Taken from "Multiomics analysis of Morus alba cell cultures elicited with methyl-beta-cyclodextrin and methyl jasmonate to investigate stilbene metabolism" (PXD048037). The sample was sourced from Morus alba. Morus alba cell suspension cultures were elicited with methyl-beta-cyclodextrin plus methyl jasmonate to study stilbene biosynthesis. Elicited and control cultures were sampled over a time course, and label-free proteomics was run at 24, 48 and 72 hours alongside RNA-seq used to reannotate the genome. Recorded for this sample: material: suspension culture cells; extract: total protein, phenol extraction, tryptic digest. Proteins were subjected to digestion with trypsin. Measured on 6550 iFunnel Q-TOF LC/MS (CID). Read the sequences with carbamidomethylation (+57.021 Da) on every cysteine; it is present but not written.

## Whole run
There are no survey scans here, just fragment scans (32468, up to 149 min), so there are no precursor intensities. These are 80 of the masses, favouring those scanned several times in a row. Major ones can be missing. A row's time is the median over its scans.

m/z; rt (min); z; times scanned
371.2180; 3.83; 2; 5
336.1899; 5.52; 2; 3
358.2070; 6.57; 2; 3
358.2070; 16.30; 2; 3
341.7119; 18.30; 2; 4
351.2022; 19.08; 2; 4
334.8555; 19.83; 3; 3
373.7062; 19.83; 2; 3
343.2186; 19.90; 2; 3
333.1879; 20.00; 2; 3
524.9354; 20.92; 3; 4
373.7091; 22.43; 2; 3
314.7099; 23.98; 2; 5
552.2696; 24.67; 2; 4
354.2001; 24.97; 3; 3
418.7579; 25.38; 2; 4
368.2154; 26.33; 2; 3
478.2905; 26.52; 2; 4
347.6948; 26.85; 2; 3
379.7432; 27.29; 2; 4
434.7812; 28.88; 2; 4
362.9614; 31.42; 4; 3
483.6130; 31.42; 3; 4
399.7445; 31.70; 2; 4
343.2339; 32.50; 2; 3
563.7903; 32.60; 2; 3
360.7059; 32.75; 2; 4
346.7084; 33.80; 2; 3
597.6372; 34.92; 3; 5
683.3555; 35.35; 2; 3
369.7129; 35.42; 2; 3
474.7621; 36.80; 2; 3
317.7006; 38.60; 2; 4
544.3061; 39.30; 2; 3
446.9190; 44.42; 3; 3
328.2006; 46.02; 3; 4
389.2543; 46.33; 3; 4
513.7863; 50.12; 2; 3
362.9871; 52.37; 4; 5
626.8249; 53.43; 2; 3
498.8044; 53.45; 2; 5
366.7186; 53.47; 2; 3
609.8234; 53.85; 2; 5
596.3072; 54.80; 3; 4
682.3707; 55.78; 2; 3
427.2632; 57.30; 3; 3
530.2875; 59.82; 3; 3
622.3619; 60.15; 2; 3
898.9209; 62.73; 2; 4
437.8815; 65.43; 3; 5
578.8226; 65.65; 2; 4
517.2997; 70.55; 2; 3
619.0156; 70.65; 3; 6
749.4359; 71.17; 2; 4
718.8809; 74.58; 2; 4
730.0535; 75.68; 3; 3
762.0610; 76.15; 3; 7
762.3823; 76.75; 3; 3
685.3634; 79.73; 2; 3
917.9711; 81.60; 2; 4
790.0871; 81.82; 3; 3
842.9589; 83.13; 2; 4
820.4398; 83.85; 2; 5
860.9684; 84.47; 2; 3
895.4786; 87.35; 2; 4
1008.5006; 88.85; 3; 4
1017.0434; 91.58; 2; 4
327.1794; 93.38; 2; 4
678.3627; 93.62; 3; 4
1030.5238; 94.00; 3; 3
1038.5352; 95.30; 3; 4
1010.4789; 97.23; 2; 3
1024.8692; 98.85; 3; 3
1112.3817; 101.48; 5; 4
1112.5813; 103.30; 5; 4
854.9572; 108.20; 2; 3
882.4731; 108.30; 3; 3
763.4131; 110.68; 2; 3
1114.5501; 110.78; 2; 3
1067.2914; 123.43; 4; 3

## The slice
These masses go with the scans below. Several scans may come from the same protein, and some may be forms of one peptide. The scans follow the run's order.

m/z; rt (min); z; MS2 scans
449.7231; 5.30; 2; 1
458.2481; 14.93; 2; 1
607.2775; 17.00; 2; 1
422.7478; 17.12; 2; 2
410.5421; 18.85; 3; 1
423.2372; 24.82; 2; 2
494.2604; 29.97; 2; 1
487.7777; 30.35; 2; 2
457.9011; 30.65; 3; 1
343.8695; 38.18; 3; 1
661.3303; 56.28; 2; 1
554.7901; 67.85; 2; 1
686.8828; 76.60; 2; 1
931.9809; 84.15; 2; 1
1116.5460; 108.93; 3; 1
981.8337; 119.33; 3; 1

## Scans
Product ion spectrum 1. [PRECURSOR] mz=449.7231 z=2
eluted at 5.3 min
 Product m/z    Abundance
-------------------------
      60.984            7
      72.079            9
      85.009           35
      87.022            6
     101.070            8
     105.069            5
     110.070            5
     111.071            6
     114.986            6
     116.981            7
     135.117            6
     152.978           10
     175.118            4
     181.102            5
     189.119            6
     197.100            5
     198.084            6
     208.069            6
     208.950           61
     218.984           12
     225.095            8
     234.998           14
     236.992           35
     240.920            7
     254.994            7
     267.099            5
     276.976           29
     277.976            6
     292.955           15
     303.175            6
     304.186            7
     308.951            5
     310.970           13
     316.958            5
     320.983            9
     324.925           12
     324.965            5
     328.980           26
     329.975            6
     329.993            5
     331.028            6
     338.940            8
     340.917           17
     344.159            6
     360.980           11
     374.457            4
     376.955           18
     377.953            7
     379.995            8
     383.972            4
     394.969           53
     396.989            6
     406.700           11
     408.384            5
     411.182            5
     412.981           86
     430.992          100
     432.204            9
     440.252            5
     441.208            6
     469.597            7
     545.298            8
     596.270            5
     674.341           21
Fragment matches:
ion	m/z
Imm-H	110.070
y1	175.118
a2	197.100
b2	225.095
y3	303.175
precursor-NH3 2+	441.208
y5	545.298
b5	596.270
y6	674.341
Likeliest peptide: SHEELGAR (0.90)

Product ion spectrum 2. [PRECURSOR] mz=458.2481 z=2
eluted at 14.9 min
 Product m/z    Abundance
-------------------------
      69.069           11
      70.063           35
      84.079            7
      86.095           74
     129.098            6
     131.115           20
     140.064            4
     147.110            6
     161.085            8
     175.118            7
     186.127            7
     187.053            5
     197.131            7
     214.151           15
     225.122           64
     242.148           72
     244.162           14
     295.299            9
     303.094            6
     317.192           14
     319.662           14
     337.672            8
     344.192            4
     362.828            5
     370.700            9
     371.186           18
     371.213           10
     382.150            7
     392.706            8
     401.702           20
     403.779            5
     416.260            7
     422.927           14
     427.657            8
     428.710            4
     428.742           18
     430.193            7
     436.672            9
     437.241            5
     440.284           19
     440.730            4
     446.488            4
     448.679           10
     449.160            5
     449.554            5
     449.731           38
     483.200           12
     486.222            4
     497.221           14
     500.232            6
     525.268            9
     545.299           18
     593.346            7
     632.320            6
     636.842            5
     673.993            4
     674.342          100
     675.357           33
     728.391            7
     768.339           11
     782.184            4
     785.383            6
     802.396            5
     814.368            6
Fragment matches:
ion	m/z
Imm-L/I	86.095
y1	175.118
a2	214.151
b2-NH3	225.122
b2	242.148
y3	317.192
y6 2+	337.672
b3	371.186
y7 2+	401.702
y4	416.260
precursor-NH3 2+	449.731
b4-NH3	483.200
b4	500.232
y5	545.299
y6	674.342
y7-NH3	785.383
y7	802.396
Likeliest peptide: LQEEVAAR (0.99)

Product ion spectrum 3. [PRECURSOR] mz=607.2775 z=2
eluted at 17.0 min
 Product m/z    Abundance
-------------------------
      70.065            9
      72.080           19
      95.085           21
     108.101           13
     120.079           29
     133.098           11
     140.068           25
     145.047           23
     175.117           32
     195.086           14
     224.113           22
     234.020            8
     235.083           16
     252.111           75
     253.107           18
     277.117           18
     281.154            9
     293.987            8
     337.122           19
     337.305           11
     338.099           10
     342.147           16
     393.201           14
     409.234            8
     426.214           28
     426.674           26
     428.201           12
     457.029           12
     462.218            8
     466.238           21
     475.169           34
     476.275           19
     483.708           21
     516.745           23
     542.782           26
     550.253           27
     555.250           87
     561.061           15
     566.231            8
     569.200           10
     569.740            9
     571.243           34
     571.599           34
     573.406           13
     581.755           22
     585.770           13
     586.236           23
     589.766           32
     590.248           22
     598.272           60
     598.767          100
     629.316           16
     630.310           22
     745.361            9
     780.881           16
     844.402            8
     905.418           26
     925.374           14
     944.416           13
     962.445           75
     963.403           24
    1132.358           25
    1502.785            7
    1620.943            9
Fragment matches:
ion	m/z
Imm-P	70.065
Imm-F	120.079
y1	175.117
a2	224.113
b2-NH3	235.083
b2	252.111
y3	409.234
y9 2+	550.253
precursor-H2O 2+	598.272
precursor-NH3 2+	598.767
y5	629.316
y7	905.418
y8	962.445
Likeliest peptide: NHGFEYGPHR (0.99)

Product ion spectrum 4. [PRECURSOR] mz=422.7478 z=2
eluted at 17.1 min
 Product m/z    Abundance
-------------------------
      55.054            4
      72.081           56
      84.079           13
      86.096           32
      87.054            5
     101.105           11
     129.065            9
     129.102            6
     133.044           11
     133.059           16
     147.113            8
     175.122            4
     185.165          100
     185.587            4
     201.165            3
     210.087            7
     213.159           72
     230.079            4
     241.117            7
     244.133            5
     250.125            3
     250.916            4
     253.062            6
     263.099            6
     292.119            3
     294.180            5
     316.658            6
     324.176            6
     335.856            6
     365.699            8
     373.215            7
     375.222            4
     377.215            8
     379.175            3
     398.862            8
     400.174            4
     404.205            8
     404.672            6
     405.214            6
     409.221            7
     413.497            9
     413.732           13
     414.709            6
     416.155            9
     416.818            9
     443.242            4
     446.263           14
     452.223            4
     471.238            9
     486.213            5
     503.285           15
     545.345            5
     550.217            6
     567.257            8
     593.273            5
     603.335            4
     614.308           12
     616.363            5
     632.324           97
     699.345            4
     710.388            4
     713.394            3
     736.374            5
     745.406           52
Fragment matches:
ion	m/z
Imm-V	72.081
Imm-L/I	86.096
y1-H2O	129.102
y1	147.113
a2	185.165
b2	213.159
y6 2+	373.215
precursor-H2O 2+	413.732
y4	503.285
y5-H2O	614.308
y5	632.324
y6	745.406
Likeliest peptide: VLEVEQK (0.85)

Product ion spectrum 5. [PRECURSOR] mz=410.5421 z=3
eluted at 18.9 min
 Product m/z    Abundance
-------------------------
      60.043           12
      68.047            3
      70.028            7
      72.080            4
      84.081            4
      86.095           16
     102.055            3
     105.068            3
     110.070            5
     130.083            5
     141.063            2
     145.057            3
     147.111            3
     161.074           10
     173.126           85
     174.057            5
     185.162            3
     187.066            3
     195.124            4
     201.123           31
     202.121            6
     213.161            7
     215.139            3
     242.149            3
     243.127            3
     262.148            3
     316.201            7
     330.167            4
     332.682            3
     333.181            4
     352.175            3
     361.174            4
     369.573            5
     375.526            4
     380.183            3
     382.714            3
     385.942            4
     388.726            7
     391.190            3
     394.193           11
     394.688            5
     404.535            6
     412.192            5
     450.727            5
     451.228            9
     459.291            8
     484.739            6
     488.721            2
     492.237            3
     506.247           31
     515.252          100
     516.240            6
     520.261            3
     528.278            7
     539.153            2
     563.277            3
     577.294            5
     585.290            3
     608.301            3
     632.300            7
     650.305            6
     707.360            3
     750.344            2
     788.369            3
Fragment matches:
ion	m/z
Imm-S	60.043
Imm-L/I	86.095
Imm-E	102.055
Imm-H	110.070
a2	173.126
b2	201.123
y2	262.148
b3	330.167
y3	391.190
y7 2+	394.193
precursor-H2O 3+	404.535
y8 2+	450.727
b9 2+	484.739
y4	492.237
y9-H2O 2+	506.247
y9 2+	515.252
y5	563.277
y6-H2O	632.300
y6	650.305
Likeliest peptide: SIELHSATESR (0.99)

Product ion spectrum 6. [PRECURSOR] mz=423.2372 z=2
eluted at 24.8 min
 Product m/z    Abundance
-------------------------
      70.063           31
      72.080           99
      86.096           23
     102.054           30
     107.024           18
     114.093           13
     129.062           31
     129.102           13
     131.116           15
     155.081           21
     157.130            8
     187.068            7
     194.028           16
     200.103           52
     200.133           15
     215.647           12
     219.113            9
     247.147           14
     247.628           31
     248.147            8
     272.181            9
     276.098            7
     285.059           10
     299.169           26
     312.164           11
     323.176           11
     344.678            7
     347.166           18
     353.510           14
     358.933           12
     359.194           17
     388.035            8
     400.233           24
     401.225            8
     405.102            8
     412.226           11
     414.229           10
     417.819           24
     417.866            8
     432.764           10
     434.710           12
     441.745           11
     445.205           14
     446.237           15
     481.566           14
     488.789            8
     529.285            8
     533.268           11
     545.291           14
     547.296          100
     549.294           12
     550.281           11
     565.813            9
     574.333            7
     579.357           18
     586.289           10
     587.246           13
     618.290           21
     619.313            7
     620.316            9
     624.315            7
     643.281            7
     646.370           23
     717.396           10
Fragment matches:
ion	m/z
Imm-P	70.063
Imm-V	72.080
b3	200.103
b4	299.169
y3	400.233
precursor-H2O 2+	414.229
b5	446.237
y4-H2O	529.285
y4	547.296
y5	646.370
y6	717.396
Likeliest peptide: AGAVFPQR (0.90)

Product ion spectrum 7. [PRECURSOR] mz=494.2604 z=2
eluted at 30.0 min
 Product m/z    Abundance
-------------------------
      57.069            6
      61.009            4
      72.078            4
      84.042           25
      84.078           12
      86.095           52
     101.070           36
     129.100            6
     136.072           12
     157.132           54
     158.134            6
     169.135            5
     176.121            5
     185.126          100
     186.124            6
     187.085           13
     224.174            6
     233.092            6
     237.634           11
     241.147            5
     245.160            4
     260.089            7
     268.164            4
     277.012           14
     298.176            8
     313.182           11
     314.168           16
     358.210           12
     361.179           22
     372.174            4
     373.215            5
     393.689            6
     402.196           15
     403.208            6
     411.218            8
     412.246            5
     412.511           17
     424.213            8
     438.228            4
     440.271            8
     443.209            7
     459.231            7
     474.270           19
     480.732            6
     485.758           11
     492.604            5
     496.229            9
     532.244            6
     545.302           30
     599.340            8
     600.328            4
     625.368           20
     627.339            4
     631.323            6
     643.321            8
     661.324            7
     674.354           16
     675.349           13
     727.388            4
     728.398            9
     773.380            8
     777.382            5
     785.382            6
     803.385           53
Fragment matches:
ion	m/z
Imm-L/I	86.095
a2	157.132
a2 iso1	158.134
b2	185.126
y4 2+	237.634
b3	314.168
y3	361.179
internal IEE	372.174
y7-NH3 2+	393.689
y7 2+	402.196
b4	443.209
y4	474.270
b5-H2O	496.229
y5	545.302
a6	599.340
b6	627.339
y6	674.354
y7-H2O	785.382
y7	803.385
Likeliest peptide: AIEEALADR (0.99)

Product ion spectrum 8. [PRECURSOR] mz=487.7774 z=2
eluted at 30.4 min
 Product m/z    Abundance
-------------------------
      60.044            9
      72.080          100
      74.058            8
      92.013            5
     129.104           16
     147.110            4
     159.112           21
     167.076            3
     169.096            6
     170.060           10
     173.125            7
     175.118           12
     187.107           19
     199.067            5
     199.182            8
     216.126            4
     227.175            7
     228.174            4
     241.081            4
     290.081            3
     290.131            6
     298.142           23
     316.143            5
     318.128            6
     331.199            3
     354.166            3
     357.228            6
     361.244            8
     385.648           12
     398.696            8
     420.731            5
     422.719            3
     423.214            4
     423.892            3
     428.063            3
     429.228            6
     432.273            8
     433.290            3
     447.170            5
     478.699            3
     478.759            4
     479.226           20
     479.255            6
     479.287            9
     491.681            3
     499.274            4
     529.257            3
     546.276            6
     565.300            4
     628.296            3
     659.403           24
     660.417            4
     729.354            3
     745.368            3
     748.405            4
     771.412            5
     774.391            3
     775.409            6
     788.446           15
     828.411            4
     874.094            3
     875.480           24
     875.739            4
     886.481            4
Fragment matches:
ion	m/z
Imm-S	60.044
Imm-V	72.080
y1	147.110
a2	159.112
b2-H2O	169.096
b2	187.107
b3-H2O	298.142
b3	316.143
y3	361.244
b4	429.228
y4	432.273
precursor-NH3 2+	479.255
y6	659.403
y7-NH3	771.412
y7	788.446
y8	875.480
Likeliest peptide: VSELNATLK (0.99)

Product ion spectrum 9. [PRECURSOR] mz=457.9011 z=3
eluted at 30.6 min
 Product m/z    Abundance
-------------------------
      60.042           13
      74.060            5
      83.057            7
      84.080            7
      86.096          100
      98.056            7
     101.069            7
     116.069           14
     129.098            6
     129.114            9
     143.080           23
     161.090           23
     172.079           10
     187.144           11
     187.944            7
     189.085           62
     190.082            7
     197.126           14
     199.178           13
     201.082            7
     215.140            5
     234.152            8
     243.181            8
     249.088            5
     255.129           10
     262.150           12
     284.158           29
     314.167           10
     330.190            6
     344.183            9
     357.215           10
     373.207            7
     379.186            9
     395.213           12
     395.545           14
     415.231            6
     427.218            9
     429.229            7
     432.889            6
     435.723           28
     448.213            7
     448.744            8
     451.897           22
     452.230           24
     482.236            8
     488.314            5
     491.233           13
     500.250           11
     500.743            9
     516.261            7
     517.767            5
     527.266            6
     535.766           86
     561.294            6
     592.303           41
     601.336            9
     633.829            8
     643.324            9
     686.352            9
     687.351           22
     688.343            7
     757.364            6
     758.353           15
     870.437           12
Fragment matches:
ion	m/z
Imm-T	74.060
Imm-L/I	86.096
Imm-Q	101.069
Imm-R	129.114
a2	161.090
internal TI-CO	187.144
b2	189.085
internal TI-H2O	197.126
internal TI	215.140
y4-H2O 2+	255.129
y2	262.150
b3-H2O	284.158
internal ELT	344.183
b4	373.207
y6 2+	379.186
y7 2+	435.723
precursor-H2O 3+	451.897
precursor-NH3 3+	452.230
y8-H2O 2+	491.233
y8 2+	500.250
y4	527.266
y9 2+	535.766
y10 2+	592.303
y11-H2O 2+	633.829
y6	757.364
y7	870.437
Likeliest peptide: STIAELTEQHSR (0.99)

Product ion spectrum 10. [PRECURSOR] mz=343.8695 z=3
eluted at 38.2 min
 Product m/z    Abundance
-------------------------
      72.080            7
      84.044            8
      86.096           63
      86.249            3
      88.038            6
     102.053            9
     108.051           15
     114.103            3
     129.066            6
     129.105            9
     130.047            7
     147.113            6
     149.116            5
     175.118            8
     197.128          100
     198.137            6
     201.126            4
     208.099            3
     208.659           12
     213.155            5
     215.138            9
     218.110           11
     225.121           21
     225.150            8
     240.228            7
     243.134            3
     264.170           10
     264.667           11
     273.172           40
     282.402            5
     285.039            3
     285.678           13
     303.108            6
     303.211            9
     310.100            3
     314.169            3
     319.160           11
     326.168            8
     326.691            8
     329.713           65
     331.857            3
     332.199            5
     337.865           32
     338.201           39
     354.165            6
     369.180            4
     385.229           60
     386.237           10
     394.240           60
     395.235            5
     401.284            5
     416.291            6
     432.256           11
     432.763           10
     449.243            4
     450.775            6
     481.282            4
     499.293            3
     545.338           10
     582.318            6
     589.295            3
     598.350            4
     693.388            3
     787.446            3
Fragment matches:
ion	m/z
Imm-E-H2O	84.044
Imm-L/I	86.096
a1	102.053
y1	175.118
a2	215.138
b2-H2O	225.121
b2	243.134
y4-H2O 2+	264.170
y4 2+	273.172
y2	303.211
y5 2+	329.713
precursor-H2O 3+	337.865
precursor-H2O 3+ iso1	338.201
b3-H2O	354.165
y6-H2O 2+	385.229
y6 2+	394.240
y3	416.291
y7 2+	450.775
y4	545.338
y6	787.446
Likeliest peptide: ELELEIKR (0.99)

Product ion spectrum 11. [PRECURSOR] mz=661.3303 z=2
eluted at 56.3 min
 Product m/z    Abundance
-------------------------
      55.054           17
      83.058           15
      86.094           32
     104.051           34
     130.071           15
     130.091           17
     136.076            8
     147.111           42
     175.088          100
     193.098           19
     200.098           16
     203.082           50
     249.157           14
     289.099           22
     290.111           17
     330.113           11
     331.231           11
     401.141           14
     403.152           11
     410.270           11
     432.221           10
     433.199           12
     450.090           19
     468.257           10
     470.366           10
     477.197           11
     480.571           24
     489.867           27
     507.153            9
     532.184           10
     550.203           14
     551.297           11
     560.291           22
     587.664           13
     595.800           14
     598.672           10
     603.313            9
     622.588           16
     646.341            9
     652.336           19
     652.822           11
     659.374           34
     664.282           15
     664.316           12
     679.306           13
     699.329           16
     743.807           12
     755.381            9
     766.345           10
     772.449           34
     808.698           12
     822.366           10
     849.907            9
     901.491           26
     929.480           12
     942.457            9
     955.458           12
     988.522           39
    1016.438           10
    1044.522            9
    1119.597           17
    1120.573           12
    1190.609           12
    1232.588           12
Fragment matches:
ion	m/z
Imm-L/I	86.094
Imm-M	104.051
y1	147.111
a2	175.088
b2	203.082
y3	331.231
b4-H2O	403.152
b5-H2O	532.184
b5	550.203
y10 2+	560.291
y11 2+	595.800
precursor-NH3 2+	652.822
y6	659.374
y7	772.449
y8	901.491
y9	988.522
y11	1190.609
Likeliest peptide: MAMSEIQAELAK (0.99)

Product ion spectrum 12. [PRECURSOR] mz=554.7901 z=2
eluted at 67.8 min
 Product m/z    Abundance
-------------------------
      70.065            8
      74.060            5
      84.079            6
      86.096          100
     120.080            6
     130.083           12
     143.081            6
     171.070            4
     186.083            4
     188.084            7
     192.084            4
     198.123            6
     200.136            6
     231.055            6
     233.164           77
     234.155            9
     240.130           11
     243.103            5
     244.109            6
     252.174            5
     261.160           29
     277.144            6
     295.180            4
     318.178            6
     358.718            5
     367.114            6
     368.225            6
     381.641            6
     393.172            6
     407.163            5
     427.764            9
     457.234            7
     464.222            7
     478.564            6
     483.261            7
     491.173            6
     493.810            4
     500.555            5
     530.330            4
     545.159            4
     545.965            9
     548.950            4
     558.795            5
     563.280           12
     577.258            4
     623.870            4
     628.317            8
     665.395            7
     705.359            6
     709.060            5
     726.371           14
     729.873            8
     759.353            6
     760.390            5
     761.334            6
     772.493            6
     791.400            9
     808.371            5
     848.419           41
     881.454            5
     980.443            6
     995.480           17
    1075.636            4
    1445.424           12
Fragment matches:
ion	m/z
Imm-K-NH3	84.079
Imm-L/I	86.096
Imm-F	120.080
a2	233.164
b2	261.160
b3	318.178
y4	464.222
y5	563.280
b7	760.390
y7	791.400
y8	848.419
y9	995.480
Likeliest peptide: LFGDLVDMAK (0.99)

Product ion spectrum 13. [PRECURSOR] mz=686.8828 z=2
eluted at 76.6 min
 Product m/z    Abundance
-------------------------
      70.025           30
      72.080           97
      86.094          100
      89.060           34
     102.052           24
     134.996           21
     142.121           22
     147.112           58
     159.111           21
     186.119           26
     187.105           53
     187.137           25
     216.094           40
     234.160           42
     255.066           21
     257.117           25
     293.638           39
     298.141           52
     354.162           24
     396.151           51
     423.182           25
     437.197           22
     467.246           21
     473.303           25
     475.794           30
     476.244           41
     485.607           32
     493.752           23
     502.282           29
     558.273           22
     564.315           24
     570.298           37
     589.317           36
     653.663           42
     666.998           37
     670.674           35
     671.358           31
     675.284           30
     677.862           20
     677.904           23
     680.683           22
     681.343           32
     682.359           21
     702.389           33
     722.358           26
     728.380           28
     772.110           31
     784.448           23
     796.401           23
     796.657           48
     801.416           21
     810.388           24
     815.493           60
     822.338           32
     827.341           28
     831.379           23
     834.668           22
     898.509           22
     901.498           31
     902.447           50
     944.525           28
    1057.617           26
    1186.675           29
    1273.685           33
Fragment matches:
ion	m/z
Imm-V	72.080
Imm-L/I	86.094
y1	147.112
a2	159.111
b2	187.105
b3-H2O	298.141
y4	476.244
b5	558.273
y5	589.317
b6	671.358
b7	784.448
y7	815.493
y8	944.525
y9	1057.617
y10	1186.675
y11	1273.685
Likeliest peptide: VSELELLLEAEK (0.99)

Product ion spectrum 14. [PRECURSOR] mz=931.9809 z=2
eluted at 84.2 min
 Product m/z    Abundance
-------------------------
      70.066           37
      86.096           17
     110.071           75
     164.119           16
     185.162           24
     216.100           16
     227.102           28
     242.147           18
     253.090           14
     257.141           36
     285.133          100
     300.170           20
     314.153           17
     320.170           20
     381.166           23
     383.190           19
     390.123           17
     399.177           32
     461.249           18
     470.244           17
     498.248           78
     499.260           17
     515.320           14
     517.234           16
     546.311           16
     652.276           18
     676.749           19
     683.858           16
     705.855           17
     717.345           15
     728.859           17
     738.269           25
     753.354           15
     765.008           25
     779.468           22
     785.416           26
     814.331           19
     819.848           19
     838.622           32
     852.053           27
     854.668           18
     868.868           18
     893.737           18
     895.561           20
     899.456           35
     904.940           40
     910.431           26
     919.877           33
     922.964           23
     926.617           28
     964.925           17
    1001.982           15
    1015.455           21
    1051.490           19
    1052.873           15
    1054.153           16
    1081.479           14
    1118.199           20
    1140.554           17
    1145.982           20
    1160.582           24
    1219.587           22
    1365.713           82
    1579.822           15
Fragment matches:
ion	m/z
Imm-P	70.066
Imm-L/I	86.096
Imm-H	110.071
a2	257.141
b2	285.133
b3-H2O	381.166
b3	399.177
b4	498.248
y5	515.320
precursor-H2O 2+	922.964
b11	1219.587
y13	1365.713
Likeliest peptide: HFNVPFGSYAVELVAGR (0.90)

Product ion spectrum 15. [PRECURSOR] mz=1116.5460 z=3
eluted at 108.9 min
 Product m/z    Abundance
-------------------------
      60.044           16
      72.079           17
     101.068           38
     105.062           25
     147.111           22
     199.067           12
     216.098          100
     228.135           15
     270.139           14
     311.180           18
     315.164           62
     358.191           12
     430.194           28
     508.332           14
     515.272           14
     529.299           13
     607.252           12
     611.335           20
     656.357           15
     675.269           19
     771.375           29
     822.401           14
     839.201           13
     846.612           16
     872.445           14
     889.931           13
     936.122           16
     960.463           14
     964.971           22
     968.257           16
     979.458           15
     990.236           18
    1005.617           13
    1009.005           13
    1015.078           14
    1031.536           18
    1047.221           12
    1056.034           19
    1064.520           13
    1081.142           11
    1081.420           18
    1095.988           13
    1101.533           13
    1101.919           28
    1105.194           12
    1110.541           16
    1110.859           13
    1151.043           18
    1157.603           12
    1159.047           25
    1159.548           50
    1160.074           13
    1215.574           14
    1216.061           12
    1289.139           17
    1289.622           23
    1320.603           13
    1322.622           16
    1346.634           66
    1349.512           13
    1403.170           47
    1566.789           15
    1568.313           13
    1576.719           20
Fragment matches:
ion	m/z
a1	60.044
Imm-V	72.079
y1	147.111
b2-NH3	199.067
b2	216.098
internal QV	228.135
b3	315.164
b4	430.194
b6	656.357
b7	771.375
y15 2+	822.401
y18 2+	964.971
b9	1031.536
y20 2+	1101.533
precursor-H2O 3+	1110.541
precursor-NH3 3+	1110.859
y21 2+	1159.047
y21 2+ iso1	1159.548
y22 2+	1215.574
y23 2+	1289.139
y24 2+	1346.634
y25 2+	1403.170
y28 2+	1566.789
Likeliest peptide: SQVDLLDFIDWSGVECLNQSTSHSLANALK (0.90)

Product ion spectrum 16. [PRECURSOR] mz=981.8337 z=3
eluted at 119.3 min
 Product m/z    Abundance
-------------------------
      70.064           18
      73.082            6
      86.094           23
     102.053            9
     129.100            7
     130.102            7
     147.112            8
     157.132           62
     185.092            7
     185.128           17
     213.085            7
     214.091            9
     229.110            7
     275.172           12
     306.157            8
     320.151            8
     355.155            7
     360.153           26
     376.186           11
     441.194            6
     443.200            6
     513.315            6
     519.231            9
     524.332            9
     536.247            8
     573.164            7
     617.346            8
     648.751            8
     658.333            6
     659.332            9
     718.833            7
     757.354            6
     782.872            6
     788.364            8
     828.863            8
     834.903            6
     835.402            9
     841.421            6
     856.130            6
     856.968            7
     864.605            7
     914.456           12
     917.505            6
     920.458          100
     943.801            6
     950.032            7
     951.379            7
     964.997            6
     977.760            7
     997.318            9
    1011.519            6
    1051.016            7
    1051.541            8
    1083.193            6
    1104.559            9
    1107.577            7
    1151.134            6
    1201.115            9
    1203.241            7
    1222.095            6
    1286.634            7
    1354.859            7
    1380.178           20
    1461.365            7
Fragment matches:
ion	m/z
Imm-P	70.064
Imm-L/I	86.094
y1-H2O	129.100
y1	147.112
a2	157.132
b2	185.128
y2	275.172
internal HPA	306.157
internal PDF	360.153
y4	519.231
y14-NH3 2+	782.872
y15 2+	834.903
y15 2+ iso1	835.402
y24 3+	920.458
y17 2+	964.997
y19 2+	1051.016
y20 2+	1107.577
y24 2+	1380.178
Likeliest peptide: AIPDFWLTAFLSHPALSELLSDEDQK (0.90)

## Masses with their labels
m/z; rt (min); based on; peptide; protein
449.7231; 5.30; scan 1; SHEELGAR; Uncharacterized protein (W9R374)
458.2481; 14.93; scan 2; LQEEVAAR; Uncharacterized protein (W9R374)
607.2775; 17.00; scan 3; NHGFEYGPHR; DUF642 domain-containing protein (W9RT32)
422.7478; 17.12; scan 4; VLEVEQK; Protein SET (W9RA90)
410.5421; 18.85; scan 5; SIELHSATESR; Uncharacterized protein (W9R374)
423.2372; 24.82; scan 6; AGAVFPQR; E2 ubiquitin-conjugating enzyme (W9RCE6)
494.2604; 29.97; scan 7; AIEEALADR; Uncharacterized protein (W9R374)
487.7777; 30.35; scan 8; VSELNATLK; Uncharacterized protein (W9R374)
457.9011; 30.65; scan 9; STIAELTEQHSR; Uncharacterized protein (W9R374)
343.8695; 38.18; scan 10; ELELEIKR; Uncharacterized protein (W9R374)
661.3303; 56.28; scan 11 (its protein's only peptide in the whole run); MAMSEIQAELAK; Mesoderm development candidate 2 (W9QEM0) (rests on one peptide)
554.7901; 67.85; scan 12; LFGDLVDMAK; E2 ubiquitin-conjugating enzyme (W9RCE6)
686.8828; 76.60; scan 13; VSELELLLEAEK; Uncharacterized protein (W9R374)
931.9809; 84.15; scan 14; HFNVPFGSYAVELVAGR; DUF642 domain-containing protein (W9RT32)
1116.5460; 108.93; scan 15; SQVDLLDFIDWSGVECLNQSTSHSLANALK; PITH domain-containing protein (W9S6X8)
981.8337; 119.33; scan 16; AIPDFWLTAFLSHPALSELLSDEDQK; Protein SET (W9RA90)

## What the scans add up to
- Scans 1, 2, 5, 7, 8, 9, 10 and 13: 8 peptides of Uncharacterized protein (L484_009331, W9R374, Morus notabilis). These scans cover residues 101-108, 368-375, 405-413, 543-551, 634-645, 937-959 and 1263-1270 of its 1381 residues.
- Scans 3 and 14: 2 peptides of DUF642 domain-containing protein (L484_003208, W9RT32, Morus notabilis). These scans cover residues 207-216 and 255-271 of its 376 residues.
- Scans 4 and 16: 2 peptides of Protein SET (L484_015928, W9RA90, Morus notabilis). These scans cover residues 52-58 and 76-101 of its 194 residues.
- Scans 6 and 12: 2 peptides of E2 ubiquitin-conjugating enzyme (L484_007261, W9RCE6, Morus notabilis). These scans cover residues 133-140 and 649-658 of its 905 residues.